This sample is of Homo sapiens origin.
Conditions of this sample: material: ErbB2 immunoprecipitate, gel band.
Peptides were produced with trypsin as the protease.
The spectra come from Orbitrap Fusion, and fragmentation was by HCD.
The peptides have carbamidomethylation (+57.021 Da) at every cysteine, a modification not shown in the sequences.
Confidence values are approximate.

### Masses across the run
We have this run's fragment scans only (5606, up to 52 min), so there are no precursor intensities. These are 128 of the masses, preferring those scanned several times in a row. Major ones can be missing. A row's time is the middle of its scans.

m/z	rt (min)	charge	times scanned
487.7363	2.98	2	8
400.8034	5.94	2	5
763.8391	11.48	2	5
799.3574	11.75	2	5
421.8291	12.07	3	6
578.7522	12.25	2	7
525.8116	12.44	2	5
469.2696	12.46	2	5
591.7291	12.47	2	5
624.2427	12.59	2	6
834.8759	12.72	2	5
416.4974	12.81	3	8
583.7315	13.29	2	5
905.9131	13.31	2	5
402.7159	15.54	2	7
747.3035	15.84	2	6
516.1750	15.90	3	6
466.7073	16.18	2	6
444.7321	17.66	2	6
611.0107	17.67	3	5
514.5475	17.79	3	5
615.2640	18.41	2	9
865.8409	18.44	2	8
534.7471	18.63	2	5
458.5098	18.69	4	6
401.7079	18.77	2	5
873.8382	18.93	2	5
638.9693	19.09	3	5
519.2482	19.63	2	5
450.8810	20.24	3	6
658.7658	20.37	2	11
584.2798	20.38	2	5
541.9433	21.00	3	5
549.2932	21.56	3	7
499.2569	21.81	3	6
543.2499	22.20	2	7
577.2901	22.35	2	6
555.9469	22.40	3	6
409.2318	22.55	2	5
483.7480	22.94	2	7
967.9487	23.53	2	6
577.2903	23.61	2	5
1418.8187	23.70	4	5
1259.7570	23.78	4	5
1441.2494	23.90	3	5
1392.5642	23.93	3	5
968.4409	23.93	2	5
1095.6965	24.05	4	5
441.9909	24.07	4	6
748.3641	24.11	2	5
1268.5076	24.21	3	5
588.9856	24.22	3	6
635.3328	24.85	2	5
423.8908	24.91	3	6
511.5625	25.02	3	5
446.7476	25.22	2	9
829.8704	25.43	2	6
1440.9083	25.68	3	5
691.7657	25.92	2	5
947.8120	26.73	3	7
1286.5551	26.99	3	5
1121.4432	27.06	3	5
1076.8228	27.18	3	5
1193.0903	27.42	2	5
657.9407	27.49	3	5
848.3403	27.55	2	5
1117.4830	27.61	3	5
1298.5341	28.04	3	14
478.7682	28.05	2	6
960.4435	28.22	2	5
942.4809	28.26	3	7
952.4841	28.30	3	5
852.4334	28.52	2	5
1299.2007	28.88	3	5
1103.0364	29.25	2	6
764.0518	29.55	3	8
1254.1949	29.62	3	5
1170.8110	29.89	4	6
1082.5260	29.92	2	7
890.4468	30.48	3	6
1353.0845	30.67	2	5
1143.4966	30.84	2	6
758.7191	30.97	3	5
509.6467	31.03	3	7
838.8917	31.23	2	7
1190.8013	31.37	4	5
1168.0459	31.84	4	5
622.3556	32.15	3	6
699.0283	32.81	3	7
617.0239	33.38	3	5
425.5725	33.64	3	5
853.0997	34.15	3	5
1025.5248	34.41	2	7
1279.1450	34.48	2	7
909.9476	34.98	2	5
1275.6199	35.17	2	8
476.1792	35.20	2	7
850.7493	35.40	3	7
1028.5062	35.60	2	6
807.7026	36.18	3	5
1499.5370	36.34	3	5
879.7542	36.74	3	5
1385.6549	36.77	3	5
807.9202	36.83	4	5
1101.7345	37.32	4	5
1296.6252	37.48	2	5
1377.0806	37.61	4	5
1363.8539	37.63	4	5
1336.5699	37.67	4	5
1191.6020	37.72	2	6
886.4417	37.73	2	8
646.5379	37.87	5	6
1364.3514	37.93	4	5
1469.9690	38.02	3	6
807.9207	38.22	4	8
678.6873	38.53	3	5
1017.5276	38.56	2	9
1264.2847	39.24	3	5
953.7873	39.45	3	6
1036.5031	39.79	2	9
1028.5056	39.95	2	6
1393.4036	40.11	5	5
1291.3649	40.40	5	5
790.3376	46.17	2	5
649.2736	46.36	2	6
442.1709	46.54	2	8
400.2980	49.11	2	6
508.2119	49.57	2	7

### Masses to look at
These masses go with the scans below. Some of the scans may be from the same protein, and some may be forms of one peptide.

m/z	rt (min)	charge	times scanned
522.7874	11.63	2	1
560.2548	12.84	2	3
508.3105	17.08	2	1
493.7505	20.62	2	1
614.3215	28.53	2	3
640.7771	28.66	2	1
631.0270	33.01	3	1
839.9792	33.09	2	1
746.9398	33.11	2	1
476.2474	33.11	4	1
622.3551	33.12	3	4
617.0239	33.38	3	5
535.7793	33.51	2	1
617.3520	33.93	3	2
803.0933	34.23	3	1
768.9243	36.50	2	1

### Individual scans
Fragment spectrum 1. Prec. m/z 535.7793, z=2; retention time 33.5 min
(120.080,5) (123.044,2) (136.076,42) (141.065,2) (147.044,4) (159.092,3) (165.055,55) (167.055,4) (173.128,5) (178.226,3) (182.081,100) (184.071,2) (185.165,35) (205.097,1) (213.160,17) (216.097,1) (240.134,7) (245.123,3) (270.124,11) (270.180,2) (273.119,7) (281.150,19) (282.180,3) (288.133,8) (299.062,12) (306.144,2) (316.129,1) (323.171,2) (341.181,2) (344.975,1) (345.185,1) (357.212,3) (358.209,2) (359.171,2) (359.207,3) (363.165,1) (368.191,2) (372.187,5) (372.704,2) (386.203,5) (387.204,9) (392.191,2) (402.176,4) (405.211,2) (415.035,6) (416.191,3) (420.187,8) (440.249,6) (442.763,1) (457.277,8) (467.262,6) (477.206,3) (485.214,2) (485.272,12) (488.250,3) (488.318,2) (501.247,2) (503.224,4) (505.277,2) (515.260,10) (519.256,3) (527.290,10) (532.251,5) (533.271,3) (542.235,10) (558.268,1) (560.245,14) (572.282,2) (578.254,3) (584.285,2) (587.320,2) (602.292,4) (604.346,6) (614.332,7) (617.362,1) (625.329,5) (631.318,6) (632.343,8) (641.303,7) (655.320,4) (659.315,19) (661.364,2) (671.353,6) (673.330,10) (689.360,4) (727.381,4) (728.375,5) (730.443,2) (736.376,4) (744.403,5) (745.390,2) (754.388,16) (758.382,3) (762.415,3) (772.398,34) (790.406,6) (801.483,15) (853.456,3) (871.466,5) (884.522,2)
Hits: {"VLGSGAFGTVY": "99%"}
Protein: Receptor tyrosine-protein kinase erbB-2 (ERBB2, P04626) (or a close relative)
Annotation: 120.08 imm(F) | 136.08 imm(Y) | 182.08 y1 | 185.17 a2 | 205.10 int. FG | 213.16 b2 | 216.10 int. SGA | 270.18 b3 | 273.12 int. GSGA | 281.15 y2 | 288.13 int. FGT-H2O | 306.14 int. FGT | 357.21 b4 | 363.17 int. SGAF | 405.21 int. FGTV | 457.28 a6 | 467.26 b6-H2O | 485.27 b6 | 604.35 a7 | 614.33 b7-H2O | 632.34 b7 | 661.36 a8 | 671.35 b8-H2O | 689.36 b8 | 762.42 a9 | 772.40 b9-H2O | 790.41 b9 | 871.47 b10-H2O

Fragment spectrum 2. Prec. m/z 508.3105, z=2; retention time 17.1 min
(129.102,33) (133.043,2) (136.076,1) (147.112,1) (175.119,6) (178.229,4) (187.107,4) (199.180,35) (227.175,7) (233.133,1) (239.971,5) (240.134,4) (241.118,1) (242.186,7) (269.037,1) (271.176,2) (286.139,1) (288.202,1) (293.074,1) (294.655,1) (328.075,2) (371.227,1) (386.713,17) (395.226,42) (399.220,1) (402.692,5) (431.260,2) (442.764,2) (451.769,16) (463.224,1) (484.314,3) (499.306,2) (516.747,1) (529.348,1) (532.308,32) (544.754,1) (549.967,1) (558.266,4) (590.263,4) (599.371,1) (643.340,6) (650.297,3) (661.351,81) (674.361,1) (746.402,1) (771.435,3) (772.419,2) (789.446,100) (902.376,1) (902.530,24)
Hits: {"ILKETE(me)LR": "90%"}
Protein: Receptor tyrosine-protein kinase erbB-2 (ERBB2, P04626)
Annotation: 175.12 y1 | 199.18 a2 | 227.18 b2 | 242.19 int. LK | 271.18 y2-NH3 | 288.20 y2 | 371.23 int. LKE | 386.71 y6-NH3^2+ | 395.23 y6^2+ | 431.26 y3 | 442.76 y7-H2O^2+ | 451.77 y7^2+ | 484.31 b4 | 499.31 precursor-H2O^2+ | 532.31 y4 | 643.34 y5-H2O | 661.35 y5 | 771.44 y6-H2O | 772.42 y6-NH3 | 789.45 y6 | 902.53 y7

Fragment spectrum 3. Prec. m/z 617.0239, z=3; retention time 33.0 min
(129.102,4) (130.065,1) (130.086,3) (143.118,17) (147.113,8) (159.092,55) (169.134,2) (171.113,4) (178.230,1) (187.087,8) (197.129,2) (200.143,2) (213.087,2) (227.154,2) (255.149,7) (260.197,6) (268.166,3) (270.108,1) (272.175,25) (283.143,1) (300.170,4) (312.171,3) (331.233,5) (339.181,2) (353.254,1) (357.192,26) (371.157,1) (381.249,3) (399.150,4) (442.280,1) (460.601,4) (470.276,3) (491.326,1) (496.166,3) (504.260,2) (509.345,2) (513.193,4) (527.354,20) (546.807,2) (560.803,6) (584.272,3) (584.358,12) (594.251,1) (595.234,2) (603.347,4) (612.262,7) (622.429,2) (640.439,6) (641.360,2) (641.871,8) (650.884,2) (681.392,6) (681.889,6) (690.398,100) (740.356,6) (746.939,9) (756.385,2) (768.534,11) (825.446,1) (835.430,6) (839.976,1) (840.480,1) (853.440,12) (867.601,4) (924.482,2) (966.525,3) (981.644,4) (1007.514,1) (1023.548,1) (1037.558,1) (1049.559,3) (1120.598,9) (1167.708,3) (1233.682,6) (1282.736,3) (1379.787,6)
Hits: {"GIWIPDGENVKIPVAIK": "99%"}
Protein: Receptor tyrosine-protein kinase erbB-2 (ERBB2, P04626)
Annotation: 129.10 y1-H2O | 130.09 y1-NH3 | 143.12 a2 | 147.11 y1 | 159.09 imm(W) | 169.13 int. PV-CO | 171.11 b2 | 197.13 int. PV | 213.09 int. PD | 260.20 y2 | 268.17 int. PVA | 270.11 int. PDG | 272.18 int. IW-CO | 300.17 int. IW | 331.23 y3 | 339.18 b3-H2O | 357.19 b3 | 381.25 int. IPVA | 399.15 int. PDGE | 442.28 a4 | 470.28 b4 | 491.33 y9^2+ | 513.19 int. PDGEN | 527.35 y5 | 584.36 y11^2+ | 612.26 int. PDGENV | 640.44 y6 | 641.87 y12^2+ | 681.39 y13-H2O^2+ | 681.89 y13-NH3^2+ | 690.40 y13^2+ | 746.94 y14^2+ | 768.53 y7 | 839.98 y15^2+ | 840.48 y15^2+ M+1 | 867.60 y8 | 981.64 y9 | 1167.71 y11 | 1282.74 y12 | 1379.79 y13

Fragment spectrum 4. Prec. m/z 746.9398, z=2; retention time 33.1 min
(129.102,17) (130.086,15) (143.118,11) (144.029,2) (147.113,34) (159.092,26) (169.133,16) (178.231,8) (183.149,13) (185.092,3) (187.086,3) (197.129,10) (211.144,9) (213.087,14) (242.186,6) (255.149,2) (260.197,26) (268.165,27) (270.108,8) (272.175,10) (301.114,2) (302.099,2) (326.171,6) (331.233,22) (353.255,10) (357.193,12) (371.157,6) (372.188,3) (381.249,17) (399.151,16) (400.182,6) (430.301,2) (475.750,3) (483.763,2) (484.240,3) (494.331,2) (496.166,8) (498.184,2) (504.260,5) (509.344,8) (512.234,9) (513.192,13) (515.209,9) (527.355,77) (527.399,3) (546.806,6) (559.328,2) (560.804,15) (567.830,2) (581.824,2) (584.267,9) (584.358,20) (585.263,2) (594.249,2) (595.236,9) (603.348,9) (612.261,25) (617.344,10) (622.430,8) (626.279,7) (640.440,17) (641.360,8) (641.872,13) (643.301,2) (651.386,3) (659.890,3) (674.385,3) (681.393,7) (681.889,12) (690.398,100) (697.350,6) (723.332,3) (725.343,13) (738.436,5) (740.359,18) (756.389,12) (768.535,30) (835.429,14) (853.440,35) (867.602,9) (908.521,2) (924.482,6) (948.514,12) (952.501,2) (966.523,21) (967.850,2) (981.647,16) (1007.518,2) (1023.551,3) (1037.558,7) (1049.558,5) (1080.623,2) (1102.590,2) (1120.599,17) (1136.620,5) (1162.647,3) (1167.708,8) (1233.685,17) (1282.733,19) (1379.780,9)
Compared with scan 3, the neutral mass is about 356.18 Da lighter. The peaks in common include scan 3's y8, y9, y11, y11^2+, y12, y12^2+, y13 and y13^2+.
Hits: {"IPDGENVKIPVAIK": "99%"}
Protein: Receptor tyrosine-protein kinase erbB-2 (ERBB2, P04626)
Annotation: 129.10 y1-H2O | 130.09 y1-NH3 | 147.11 y1 | 169.13 int. PV-CO | 183.15 a2 | 185.09 int. PD-CO | 197.13 int. PV | 211.14 b2 | 213.09 int. PD | 242.19 y2-H2O | 260.20 y2 | 268.17 int. PVA | 270.11 int. PDG | 301.11 int. GEN | 302.10 int. DGE | 326.17 b3 | 331.23 y3 | 381.25 int. IPVA | 399.15 int. PDGE | 400.18 int. GENV | 430.30 y4 | 483.76 b9^2+ | 484.24 a5 | 512.23 b5 | 513.19 int. PDGEN | 527.36 y5 | 581.82 b11^2+ | 584.36 y11^2+ | 612.26 int. PDGENV | 617.34 b12^2+ | 626.28 b6 | 640.44 y6 | 641.87 y12^2+ | 681.39 y13-H2O^2+ | 681.89 y13-NH3^2+ | 690.40 y13^2+ | 697.35 a7 | 725.34 b7 | 768.54 y7 | 835.43 b8-H2O | 853.44 b8 | 867.60 y8 | 948.51 b9-H2O | 966.52 b9 | 981.65 y9 | 1162.65 b11 | 1167.71 y11 | 1233.69 b12 | 1282.73 y12 | 1379.78 y13

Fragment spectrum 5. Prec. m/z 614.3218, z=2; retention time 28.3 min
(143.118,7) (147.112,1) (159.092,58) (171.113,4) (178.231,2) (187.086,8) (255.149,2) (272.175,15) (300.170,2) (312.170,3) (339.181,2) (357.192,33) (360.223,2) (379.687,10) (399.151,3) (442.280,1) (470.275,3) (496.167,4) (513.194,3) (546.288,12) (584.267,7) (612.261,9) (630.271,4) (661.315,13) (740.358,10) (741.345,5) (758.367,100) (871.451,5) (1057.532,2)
Relative to scan 3, this peptide measures about 621.42 Da lighter. Recurring here: that scan's b2, b3, b4 and y1. Moved by the same mass, divided by the ion's charge: that scan's y9 to 360.22 (y3 here), y11 to 546.29 (y5 here), y12 to 661.32 (y6 here), y13 to 758.37 (y7 here), y13^2+ to 379.69 (y7^2+ here).
Hits: {"GIWIPDGENVK": "99%"}
Protein: Receptor tyrosine-protein kinase erbB-2 (ERBB2, P04626)
Annotation: 143.12 a2 | 147.11 y1 | 159.09 imm(W) | 171.11 b2 | 272.18 int. IW-CO | 300.17 int. IW | 339.18 b3-H2O | 357.19 b3 | 360.22 y3 | 379.69 y7^2+ | 399.15 int. PDGE | 442.28 a4 | 470.28 b4 | 513.19 int. PDGEN | 546.29 y5 | 612.26 int. PDGENV | 661.32 y6 | 740.36 y7-H2O | 741.35 y7-NH3 | 758.37 y7 | 871.45 y8 | 1057.53 y9

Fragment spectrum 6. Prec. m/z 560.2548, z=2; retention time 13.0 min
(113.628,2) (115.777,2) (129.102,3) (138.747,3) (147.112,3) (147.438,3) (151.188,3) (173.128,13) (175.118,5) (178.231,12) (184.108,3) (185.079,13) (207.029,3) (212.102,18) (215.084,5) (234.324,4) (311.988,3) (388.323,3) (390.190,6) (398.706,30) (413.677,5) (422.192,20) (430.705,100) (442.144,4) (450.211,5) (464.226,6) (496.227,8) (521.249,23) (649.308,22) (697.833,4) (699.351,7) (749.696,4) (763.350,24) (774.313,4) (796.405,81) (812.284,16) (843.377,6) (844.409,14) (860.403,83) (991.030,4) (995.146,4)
Hits: {"GAMPNQAQM(ox)R": "99%"}
Protein: Receptor tyrosine-protein kinase erbB-2 (ERBB2, P04626)
Annotation: 175.12 y1 | 184.11 int. PN-CO | 212.10 int. PN | 398.71 y7-CH4SO^2+ | 422.19 y7-NH3^2+ | 430.71 y7^2+ | 450.21 y3 | 464.23 y8-CH4SO^2+ | 496.23 y8^2+ | 521.25 y4 | 649.31 y5 | 699.35 y6-CH4SO | 763.35 y6 | 796.41 y7-CH4SO | 843.38 y7-NH3 | 860.40 y7

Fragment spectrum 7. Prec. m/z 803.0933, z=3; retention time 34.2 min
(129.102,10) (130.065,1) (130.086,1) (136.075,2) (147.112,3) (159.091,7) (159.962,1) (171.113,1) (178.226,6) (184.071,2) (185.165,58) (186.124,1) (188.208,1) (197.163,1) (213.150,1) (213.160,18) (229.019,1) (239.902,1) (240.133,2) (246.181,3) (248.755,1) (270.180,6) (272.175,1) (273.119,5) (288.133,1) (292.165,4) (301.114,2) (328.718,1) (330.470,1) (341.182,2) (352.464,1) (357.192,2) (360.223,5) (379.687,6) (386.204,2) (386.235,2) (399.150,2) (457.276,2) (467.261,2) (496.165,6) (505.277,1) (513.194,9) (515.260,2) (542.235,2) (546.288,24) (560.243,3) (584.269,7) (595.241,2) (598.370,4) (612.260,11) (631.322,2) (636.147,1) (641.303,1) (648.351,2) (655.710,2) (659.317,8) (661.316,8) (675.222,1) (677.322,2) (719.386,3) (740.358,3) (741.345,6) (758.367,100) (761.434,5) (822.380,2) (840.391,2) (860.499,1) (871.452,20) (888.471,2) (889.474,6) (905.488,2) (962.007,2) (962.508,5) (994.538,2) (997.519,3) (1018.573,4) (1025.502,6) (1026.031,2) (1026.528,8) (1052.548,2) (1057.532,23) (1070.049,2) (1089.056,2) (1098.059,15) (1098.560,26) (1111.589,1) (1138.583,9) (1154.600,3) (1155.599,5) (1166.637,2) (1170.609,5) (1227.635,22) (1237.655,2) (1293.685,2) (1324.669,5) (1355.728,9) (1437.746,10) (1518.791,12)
Compared with scan 5, the neutral mass is about 1179.63 Da heavier. The peaks in common include that scan's y1, y3, y5, y6, y7, y7^2+, y8 and y9.
Hits: {"VLGSGAFGTVYKGIWIPDGENVK": "99%"}
Protein: Receptor tyrosine-protein kinase erbB-2 (ERBB2, P04626)
Annotation: 129.10 y1-H2O | 130.09 y1-NH3 | 136.08 imm(Y) | 147.11 y1 | 159.09 imm(W) | 171.11 int. LG | 185.17 a2 | 186.12 int. KG | 213.16 b2 | 246.18 y2 | 270.18 b3 | 273.12 int. GSGA | 292.17 int. YK | 301.11 int. GEN | 357.19 int. GIW | 360.22 y3 | 379.69 y7^2+ | 399.15 int. PDGE | 467.26 b6-H2O | 513.19 int. PDGEN | 546.29 y5 | 612.26 int. PDGENV | 661.32 y6 | 740.36 y7-H2O | 741.35 y7-NH3 | 758.37 y7 | 871.45 y8 | 888.47 y16^2+ | 889.47 b10 | 962.01 y17^2+ | 997.52 y18^2+ | 1026.03 y19^2+ | 1052.55 b11 | 1057.53 y9 | 1089.06 y21-H2O^2+ | 1098.06 y21^2+ | 1098.56 y21^2+ M+1 | 1154.60 y22^2+ | 1170.61 y10 | 1227.64 y11 | 1237.66 b13 | 1355.73 y12 | 1518.79 y13

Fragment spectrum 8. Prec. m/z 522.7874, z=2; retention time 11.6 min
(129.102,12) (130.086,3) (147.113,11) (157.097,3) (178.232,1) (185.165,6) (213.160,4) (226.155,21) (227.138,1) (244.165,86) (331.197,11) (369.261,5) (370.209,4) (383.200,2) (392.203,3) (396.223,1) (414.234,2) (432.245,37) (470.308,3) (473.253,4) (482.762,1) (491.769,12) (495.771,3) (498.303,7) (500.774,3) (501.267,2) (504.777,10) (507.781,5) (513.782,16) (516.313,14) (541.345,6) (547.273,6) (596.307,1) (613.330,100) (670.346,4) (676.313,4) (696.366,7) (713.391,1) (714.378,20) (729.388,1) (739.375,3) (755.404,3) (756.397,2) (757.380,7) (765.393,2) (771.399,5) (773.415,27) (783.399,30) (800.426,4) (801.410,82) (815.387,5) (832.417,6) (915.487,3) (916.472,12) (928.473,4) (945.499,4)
Hits: {"VLREN(deam)TSPK": "99%"}
Protein: Receptor tyrosine-protein kinase erbB-2 (ERBB2, P04626)
Annotation: 129.10 y1-H2O | 130.09 y1-NH3 | 147.11 y1 | 185.17 a2 | 213.16 b2 | 226.16 y2-H2O | 227.14 y2-NH3 | 244.17 y2 | 331.20 y3 | 369.26 b3 | 392.20 b7-H2O^2+ | 414.23 y4-H2O | 432.25 y4 | 470.31 a4 | 473.25 y8^2+ | 498.30 b4 | 513.78 precursor-H2O^2+ | 547.27 y5 | 596.31 b5-NH3 | 613.33 b5 | 676.31 y6 | 696.37 b6-H2O | 714.38 b6 | 773.42 a7 | 783.40 b7-H2O | 801.41 b7 | 815.39 y7-NH3 | 832.42 y7 | 928.47 y8-NH3 | 945.50 y8

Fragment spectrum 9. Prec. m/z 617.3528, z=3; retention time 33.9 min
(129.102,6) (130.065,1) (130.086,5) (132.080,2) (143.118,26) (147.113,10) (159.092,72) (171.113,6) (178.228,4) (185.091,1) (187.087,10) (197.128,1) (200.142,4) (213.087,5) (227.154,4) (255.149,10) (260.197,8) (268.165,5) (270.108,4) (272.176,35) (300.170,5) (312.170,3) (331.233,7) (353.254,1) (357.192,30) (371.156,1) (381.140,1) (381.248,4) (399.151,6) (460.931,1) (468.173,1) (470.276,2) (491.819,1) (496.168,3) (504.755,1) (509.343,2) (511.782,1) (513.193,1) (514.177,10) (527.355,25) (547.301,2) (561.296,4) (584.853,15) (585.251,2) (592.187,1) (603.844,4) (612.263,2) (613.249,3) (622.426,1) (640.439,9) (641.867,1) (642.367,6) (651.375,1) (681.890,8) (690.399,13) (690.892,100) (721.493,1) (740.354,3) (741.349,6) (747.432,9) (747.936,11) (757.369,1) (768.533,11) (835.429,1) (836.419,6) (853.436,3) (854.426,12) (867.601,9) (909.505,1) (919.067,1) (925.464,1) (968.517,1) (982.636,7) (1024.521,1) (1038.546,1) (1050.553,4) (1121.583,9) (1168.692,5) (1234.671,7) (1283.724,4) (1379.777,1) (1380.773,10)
Relative to scan 3, the neutral mass is about 0.99 Da heavier. Recurring here: scan 3's b4, y1, y2, y3, y5, y6, y7 and y8. Shifted by that mass, divided by the ion's charge: that scan's y9 to 982.64, y9^2+ to 491.82, y11 to 1168.69, y11^2+ to 584.85, y12 to 1283.72.
Hits: {"GIWIPDGEN(deam)VKIPVAIK": "99%"}
Protein: Receptor tyrosine-protein kinase erbB-2 (ERBB2, P04626)
Annotation: 129.10 y1-H2O | 130.09 y1-NH3 | 143.12 a2 | 147.11 y1 | 159.09 imm(W) | 171.11 b2 | 185.09 int. PD-CO | 197.13 int. PV | 213.09 int. PD | 260.20 y2 | 268.17 int. PVA | 270.11 int. PDG | 272.18 int. IW-CO | 300.17 int. IW | 331.23 y3 | 357.19 b3 | 381.25 int. IPVA | 399.15 int. PDGE | 470.28 b4 | 491.82 y9^2+ | 514.18 int. PDGEN(deam) | 527.36 y5 | 584.85 y11^2+ | 613.25 int. PDGEN(deam)V | 640.44 y6 | 642.37 y12^2+ | 681.89 y13-H2O^2+ | 690.89 y13^2+ | 747.43 y14^2+ | 747.94 y14^2+ M+1 | 768.53 y7 | 867.60 y8 | 982.64 y9 | 1168.69 y11 | 1283.72 y12 | 1380.77 y13

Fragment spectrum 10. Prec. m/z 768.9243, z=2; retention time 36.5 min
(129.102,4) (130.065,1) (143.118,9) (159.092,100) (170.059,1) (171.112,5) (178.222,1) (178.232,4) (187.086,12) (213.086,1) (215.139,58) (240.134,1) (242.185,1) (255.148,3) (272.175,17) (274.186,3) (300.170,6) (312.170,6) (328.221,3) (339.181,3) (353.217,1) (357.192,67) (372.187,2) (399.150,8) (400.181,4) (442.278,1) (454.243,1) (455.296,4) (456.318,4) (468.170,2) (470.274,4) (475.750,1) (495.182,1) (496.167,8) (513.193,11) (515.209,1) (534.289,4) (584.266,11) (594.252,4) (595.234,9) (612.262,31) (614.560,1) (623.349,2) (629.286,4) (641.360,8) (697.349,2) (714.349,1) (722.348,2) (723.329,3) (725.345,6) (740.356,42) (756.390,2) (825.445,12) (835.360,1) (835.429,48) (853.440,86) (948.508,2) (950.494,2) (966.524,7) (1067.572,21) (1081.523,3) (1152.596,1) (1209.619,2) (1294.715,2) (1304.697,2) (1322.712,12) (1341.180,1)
Compared with scan 5, this peptide measures about 309.20 Da heavier. Shared peaks include that scan's b2, b3 and b4. Moved by the same mass, divided by the ion's charge: scan 5's y1 to 456.32 (y4 here), y7 to 1067.57 (y10 here), y7^2+ to 534.29 (y10^2+ here).
Hits: {"GIWIPDGENVKIPV": "85%", "another sequence or form": "15%"}
Protein: Receptor tyrosine-protein kinase erbB-2 (ERBB2, P04626)
Annotation: 143.12 a2 | 159.09 imm(W) | 171.11 b2 | 213.09 int. PD | 215.14 y2 | 242.19 int. KI | 272.18 int. IW-CO | 300.17 int. IW | 328.22 y3 | 339.18 b3-H2O | 357.19 b3 | 399.15 int. PDGE | 400.18 int. GENV | 442.28 a4 | 455.30 int. NVKI | 456.32 y4 | 470.27 b4 | 513.19 int. PDGEN | 534.29 y10^2+ | 612.26 int. PDGENV | 1067.57 y10 | 1081.52 b10 | 1209.62 b11 | 1294.72 a12 | 1304.70 b12-H2O | 1322.71 b12

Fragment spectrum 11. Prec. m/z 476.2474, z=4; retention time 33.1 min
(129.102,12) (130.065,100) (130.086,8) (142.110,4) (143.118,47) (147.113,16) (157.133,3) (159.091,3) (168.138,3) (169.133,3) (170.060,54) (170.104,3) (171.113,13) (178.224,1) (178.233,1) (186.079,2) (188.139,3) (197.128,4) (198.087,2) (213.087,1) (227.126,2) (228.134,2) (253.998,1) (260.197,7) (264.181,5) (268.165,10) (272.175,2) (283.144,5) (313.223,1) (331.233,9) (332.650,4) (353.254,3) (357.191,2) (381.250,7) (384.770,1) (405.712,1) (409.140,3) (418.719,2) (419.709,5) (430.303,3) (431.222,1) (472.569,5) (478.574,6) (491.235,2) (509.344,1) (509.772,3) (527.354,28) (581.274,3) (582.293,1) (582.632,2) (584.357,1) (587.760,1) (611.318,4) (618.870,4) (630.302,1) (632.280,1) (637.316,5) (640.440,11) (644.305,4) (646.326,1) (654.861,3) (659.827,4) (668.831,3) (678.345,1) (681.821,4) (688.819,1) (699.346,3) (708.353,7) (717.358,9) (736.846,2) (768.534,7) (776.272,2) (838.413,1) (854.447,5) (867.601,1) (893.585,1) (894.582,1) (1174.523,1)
Compared with scan 3, this peptide measures about 52.91 Da heavier. Recurring here: scan 3's b3, y1, y2, y3, y5, y6, y7 and y8.
Hits: {"GIWIPDGENVKIPVAIK plus an iron(III) ion in place of three protons (+52.911 Da), site not determined": "90%"}
Protein: Receptor tyrosine-protein kinase erbB-2 (ERBB2, P04626)
Annotation: 129.10 y1-H2O | 130.09 y1-NH3 | 143.12 a2 | 147.11 y1 | 159.09 imm(W) | 171.11 b2 | 260.20 y2 | 264.18 y5^2+ | 268.17 int. PVA | 313.22 y3-H2O | 331.23 y3 | 357.19 b3 | 381.25 int. IPVA | 384.77 y7^2+ | 430.30 y4 | 527.35 y5 | 640.44 y6 | 736.85 b13^2+ | 768.53 y7 | 867.60 y8

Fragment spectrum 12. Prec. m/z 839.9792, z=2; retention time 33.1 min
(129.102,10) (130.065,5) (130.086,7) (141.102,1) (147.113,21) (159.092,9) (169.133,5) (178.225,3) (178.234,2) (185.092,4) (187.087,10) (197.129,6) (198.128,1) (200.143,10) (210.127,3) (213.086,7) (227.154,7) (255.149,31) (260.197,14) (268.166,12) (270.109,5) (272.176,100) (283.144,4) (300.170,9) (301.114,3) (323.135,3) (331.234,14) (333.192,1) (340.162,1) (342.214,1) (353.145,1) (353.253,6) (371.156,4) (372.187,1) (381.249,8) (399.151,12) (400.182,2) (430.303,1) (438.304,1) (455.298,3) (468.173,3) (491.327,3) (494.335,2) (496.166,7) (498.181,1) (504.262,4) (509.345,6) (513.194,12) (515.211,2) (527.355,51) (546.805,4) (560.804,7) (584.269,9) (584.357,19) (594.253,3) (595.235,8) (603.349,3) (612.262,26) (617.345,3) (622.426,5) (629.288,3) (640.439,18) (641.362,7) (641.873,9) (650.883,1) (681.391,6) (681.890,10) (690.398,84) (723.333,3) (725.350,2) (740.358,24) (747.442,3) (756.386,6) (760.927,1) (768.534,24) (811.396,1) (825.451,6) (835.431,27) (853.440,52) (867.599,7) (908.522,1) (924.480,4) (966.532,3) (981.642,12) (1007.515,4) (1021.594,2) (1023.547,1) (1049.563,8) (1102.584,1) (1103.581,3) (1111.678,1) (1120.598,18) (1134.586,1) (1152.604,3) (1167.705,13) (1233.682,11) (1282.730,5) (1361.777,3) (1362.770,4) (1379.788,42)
Compared with scan 3, this peptide measures about 170.11 Da lighter. Recurring here: that scan's y9, y9^2+, y11, y11^2+, y12, y12^2+, y13 and y13^2+. Moved by the same mass: scan 3's b4 to 300.17 (b2 here).
Hits: {"WIPDGENVKIPVAIK": "99%"}
Protein: Receptor tyrosine-protein kinase erbB-2 (ERBB2, P04626)
Annotation: 129.10 y1-H2O | 130.09 y1-NH3 | 147.11 y1 | 159.09 imm(W) | 169.13 int. PV-CO | 185.09 int. PD-CO | 197.13 int. PV | 213.09 int. PD | 260.20 y2 | 268.17 int. PVA | 270.11 int. PDG | 272.18 a2 | 300.17 b2 | 301.11 int. GEN | 331.23 y3 | 342.21 int. NVK | 381.25 int. IPVA | 399.15 int. PDGE | 400.18 int. GENV | 430.30 y4 | 438.30 int. VKIP | 455.30 int. NVKI | 491.33 y9^2+ | 513.19 int. PDGEN | 527.36 y5 | 584.36 y11^2+ | 612.26 int. PDGENV | 640.44 y6 | 641.87 y12^2+ | 681.39 y13-H2O^2+ | 681.89 y13-NH3^2+ | 690.40 y13^2+ | 768.53 y7 | 867.60 y8 | 981.64 y9 | 1134.59 b10-H2O | 1152.60 b10 | 1167.71 y11 | 1282.73 y12 | 1361.78 y13-H2O | 1362.77 y13-NH3 | 1379.79 y13

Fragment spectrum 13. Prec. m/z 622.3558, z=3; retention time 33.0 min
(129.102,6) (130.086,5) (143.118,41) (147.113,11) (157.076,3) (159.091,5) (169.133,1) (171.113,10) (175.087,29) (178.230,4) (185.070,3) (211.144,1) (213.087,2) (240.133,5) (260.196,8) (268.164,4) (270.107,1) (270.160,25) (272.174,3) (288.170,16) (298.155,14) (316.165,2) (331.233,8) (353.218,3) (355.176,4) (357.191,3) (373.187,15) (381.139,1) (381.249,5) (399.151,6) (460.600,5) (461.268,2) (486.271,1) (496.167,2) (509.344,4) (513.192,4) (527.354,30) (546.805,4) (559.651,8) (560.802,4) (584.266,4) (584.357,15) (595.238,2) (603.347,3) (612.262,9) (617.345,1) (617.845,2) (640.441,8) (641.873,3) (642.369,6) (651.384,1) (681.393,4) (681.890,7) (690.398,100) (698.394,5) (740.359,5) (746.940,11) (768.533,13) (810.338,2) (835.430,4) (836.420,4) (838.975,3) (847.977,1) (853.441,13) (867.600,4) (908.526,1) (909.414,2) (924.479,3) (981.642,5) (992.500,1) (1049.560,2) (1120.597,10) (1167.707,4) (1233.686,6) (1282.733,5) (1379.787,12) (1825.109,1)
Against scan 3, the neutral mass is about 16.00 Da heavier. Recurring here: scan 3's y9, y11, y11^2+, y12, y12^2+, y13, y13^2+ and y14^2+. Shifted by that mass, divided by the ion's charge: that scan's b3 to 373.19, b4 to 486.27, y15^2+ to 847.98.
Hits: {"GIW(ox)IPDGENVKIPVAIK": "90%"}
Protein: Receptor tyrosine-protein kinase erbB-2 (ERBB2, P04626)
Annotation: 129.10 y1-H2O | 130.09 y1-NH3 | 143.12 a2 | 147.11 y1 | 159.09 imm(W) | 171.11 b2 | 211.14 int. IP | 213.09 int. PD | 260.20 y2 | 268.16 int. PVA | 270.11 int. PDG | 288.17 int. IW(ox)-CO | 316.17 int. IW(ox) | 331.23 y3 | 355.18 b3-H2O | 373.19 b3 | 381.25 int. IPVA | 399.15 int. PDGE | 486.27 b4 | 513.19 int. PDGEN | 527.35 y5 | 584.36 y11^2+ | 603.35 y16^3+ | 612.26 int. PDGENV | 640.44 y6 | 641.87 y12^2+ | 681.39 y13-H2O^2+ | 681.89 y13-NH3^2+ | 690.40 y13^2+ | 746.94 y14^2+ | 768.53 y7 | 838.98 y15-H2O^2+ | 847.98 y15^2+ | 867.60 y8 | 981.64 y9 | 1167.71 y11 | 1282.73 y12 | 1379.79 y13

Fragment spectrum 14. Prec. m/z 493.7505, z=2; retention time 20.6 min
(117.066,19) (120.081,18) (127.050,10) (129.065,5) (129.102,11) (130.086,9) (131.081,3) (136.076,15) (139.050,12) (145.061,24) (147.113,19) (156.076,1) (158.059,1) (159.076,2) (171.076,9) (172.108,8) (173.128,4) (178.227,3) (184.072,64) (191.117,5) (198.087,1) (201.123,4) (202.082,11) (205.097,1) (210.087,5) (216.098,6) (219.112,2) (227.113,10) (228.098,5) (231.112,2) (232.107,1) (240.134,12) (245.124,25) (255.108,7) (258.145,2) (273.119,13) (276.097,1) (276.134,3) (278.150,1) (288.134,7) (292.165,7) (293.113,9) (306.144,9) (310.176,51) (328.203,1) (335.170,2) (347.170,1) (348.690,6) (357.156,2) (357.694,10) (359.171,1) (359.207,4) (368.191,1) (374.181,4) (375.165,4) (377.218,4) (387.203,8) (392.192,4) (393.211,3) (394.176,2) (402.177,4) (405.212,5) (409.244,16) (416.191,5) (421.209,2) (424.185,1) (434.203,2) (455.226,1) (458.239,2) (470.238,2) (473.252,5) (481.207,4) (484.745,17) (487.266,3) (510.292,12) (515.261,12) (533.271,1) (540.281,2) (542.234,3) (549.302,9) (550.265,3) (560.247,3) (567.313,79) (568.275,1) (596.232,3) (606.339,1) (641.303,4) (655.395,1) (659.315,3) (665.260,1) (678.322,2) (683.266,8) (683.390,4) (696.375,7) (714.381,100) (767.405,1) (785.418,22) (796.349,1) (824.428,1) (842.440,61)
Hits: {"GSGAFGTVYK": "99%"}
Protein: Receptor tyrosine-protein kinase erbB-2 (ERBB2, P04626) (or a close relative)
Annotation: 117.07 a2 | 120.08 imm(F) | 127.05 b2-H2O | 129.07 int. GA | 129.10 y1-H2O | 130.09 y1-NH3 | 131.08 int. GT-CO | 136.08 imm(Y) | 145.06 b2 | 147.11 y1 | 159.08 int. GT | 173.13 int. TV-CO | 184.07 b3-H2O | 191.12 int. AF-CO | 198.09 int. SGA-H2O | 201.12 int. TV | 202.08 b3 | 205.10 int. FG | 216.10 int. SGA | 219.11 int. AF | 240.13 int. GTV-H2O | 245.12 a4 | 255.11 b4-H2O | 258.15 int. GTV | 273.12 b4 | 276.13 int. GAF | 288.13 int. FGT-H2O | 292.17 y2-H2O | 306.14 int. FGT | 310.18 y2 | 348.69 y6-H2O^2+ | 357.69 y6^2+ | 393.21 y7^2+ | 402.18 b5-H2O | 405.21 int. FGTV | 409.24 y3 | 421.21 int. GTVY | 484.75 precursor-H2O^2+ | 510.29 y4 | 549.30 y5-H2O | 560.25 b7-H2O | 567.31 y5 | 659.32 b8-H2O | 696.38 y6-H2O | 714.38 y6 | 767.41 y7-H2O | 785.42 y7 | 824.43 y8-H2O | 842.44 y8

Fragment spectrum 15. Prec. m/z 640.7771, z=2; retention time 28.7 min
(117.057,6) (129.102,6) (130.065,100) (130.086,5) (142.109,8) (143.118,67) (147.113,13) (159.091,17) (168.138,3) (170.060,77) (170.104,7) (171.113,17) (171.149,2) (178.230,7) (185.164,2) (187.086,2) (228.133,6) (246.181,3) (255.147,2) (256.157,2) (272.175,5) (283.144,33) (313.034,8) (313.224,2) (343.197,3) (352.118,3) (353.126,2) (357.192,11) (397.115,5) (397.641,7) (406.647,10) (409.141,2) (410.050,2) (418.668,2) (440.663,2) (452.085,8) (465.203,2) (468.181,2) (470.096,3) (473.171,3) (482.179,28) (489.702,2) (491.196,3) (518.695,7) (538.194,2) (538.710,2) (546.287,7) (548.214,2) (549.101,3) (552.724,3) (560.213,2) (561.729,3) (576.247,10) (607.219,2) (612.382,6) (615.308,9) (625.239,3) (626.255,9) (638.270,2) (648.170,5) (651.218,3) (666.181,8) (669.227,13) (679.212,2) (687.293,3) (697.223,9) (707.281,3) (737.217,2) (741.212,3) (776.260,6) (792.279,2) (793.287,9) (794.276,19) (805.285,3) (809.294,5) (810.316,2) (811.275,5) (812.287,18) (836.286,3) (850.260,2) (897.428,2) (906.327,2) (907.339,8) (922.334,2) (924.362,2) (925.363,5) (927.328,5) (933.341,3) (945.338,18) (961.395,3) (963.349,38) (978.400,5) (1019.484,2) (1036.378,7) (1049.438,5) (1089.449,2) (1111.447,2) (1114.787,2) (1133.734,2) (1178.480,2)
Against scan 5, this peptide measures about 52.91 Da heavier. Shared peaks include scan 5's b2, b3, y1 and y5. Shifted by that mass: that scan's y7 to 811.28, y8 to 924.36.
Hits: {"GIWIPDGENVK, carrying an iron(III) ion in place of three protons (+52.911 Da) at an undetermined site": "75%", "another sequence or form": "25%"}
Protein: Receptor tyrosine-protein kinase erbB-2 (ERBB2, P04626), if the peptide is right
Annotation: 129.10 y1-H2O | 130.09 y1-NH3 | 143.12 a2 | 147.11 y1 | 159.09 imm(W) | 171.11 b2 | 246.18 y2 | 343.20 y3-NH3 | 357.19 b3 | 546.29 y5 | 811.28 y7 | 907.34 y8-NH3 | 924.36 y8

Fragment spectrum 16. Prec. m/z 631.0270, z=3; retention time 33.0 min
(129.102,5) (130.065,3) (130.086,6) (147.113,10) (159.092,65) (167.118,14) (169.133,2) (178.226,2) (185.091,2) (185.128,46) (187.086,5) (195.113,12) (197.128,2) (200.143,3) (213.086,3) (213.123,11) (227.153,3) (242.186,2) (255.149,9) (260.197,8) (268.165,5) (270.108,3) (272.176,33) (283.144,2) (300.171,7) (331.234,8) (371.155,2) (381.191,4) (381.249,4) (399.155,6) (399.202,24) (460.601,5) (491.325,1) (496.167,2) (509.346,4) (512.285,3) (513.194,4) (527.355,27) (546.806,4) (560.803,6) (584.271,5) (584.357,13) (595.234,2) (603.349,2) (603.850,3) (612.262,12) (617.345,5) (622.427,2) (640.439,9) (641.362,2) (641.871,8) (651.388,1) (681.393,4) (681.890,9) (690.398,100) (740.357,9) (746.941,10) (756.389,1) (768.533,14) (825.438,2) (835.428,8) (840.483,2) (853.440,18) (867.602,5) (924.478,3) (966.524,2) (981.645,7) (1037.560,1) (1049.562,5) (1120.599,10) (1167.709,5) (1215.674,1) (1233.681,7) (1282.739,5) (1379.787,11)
Relative to scan 3, the neutral mass is about 42.01 Da heavier. Recurring here: that scan's y9^2+, y11, y11^2+, y12, y12^2+, y13, y13^2+ and y14^2+. Shifted by that mass: that scan's b2 to 213.12, b3 to 399.20, b4 to 512.29.
Hits: {"(ac)-GIWIPDGENVKIPVAIK": "80%", "another sequence or form": "20%"}
Protein: Receptor tyrosine-protein kinase erbB-2 (ERBB2, P04626), if the peptide is right
Annotation: 129.10 y1-H2O | 130.09 y1-NH3 | 147.11 y1 | 159.09 imm(W) | 169.13 int. PV-CO | 185.09 int. PD-CO | 185.13 a2 | 195.11 b2-H2O | 197.13 int. PV | 213.09 int. PD | 213.12 b2 | 242.19 y2-H2O | 260.20 y2 | 268.17 int. PVA | 270.11 int. PDG | 272.18 int. IW-CO | 300.17 int. IW | 331.23 y3 | 381.19 b3-H2O | 381.25 int. IPVA | 399.20 b3 | 491.33 y9^2+ | 512.29 b4 | 513.19 int. PDGEN | 527.36 y5 | 584.36 y11^2+ | 612.26 int. PDGENV | 640.44 y6 | 641.87 y12^2+ | 681.39 y13-H2O^2+ | 681.89 y13-NH3^2+ | 690.40 y13^2+ | 746.94 y14^2+ | 768.53 y7 | 867.60 y8 | 981.65 y9 | 1167.71 y11 | 1282.74 y12 | 1379.79 y13

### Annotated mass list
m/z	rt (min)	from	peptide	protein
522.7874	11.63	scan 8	VLREN(deam)TSPK	ERBB2
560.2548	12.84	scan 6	GAMPNQAQM(ox)R	ERBB2
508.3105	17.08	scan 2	ILKETE(me)LR	ERBB2
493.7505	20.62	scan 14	GSGAFGTVYK	ERBB2 (or a close relative)
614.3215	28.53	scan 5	GIWIPDGENVK	ERBB2
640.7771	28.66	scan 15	GIWIPDGENVK with an iron(III) ion in place of three protons (+52.911 Da); the site is not settled (uncertain)	ERBB2, if the peptide is right
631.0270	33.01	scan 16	(ac)-GIWIPDGENVKIPVAIK (uncertain)	ERBB2, if the peptide is right
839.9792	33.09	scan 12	WIPDGENVKIPVAIK	ERBB2
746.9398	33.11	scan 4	IPDGENVKIPVAIK	ERBB2
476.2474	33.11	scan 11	GIWIPDGENVKIPVAIK and an iron(III) ion in place of three protons (+52.911 Da), position not fixed by the fragments	ERBB2
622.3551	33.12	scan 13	GIW(ox)IPDGENVKIPVAIK	ERBB2
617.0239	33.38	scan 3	GIWIPDGENVKIPVAIK	ERBB2
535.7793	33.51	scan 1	VLGSGAFGTVY	ERBB2 (or a close relative)
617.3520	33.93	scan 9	GIWIPDGEN(deam)VKIPVAIK	ERBB2
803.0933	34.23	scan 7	VLGSGAFGTVYKGIWIPDGENVK	ERBB2
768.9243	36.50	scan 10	GIWIPDGENVKIPV	ERBB2

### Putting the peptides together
- Scans 1, 2, 3, 4, 5, 6, 7, 8, 9, 10, 11, 12, 13 and 14: 11 peptides of Receptor tyrosine-protein kinase erbB-2 (ERBB2, P04626). These scans cover residues 704-721 and 725-762 of its 1255 residues. 2 of the peptides could also come from a close relative. Scans 15 and 16 may belong here too.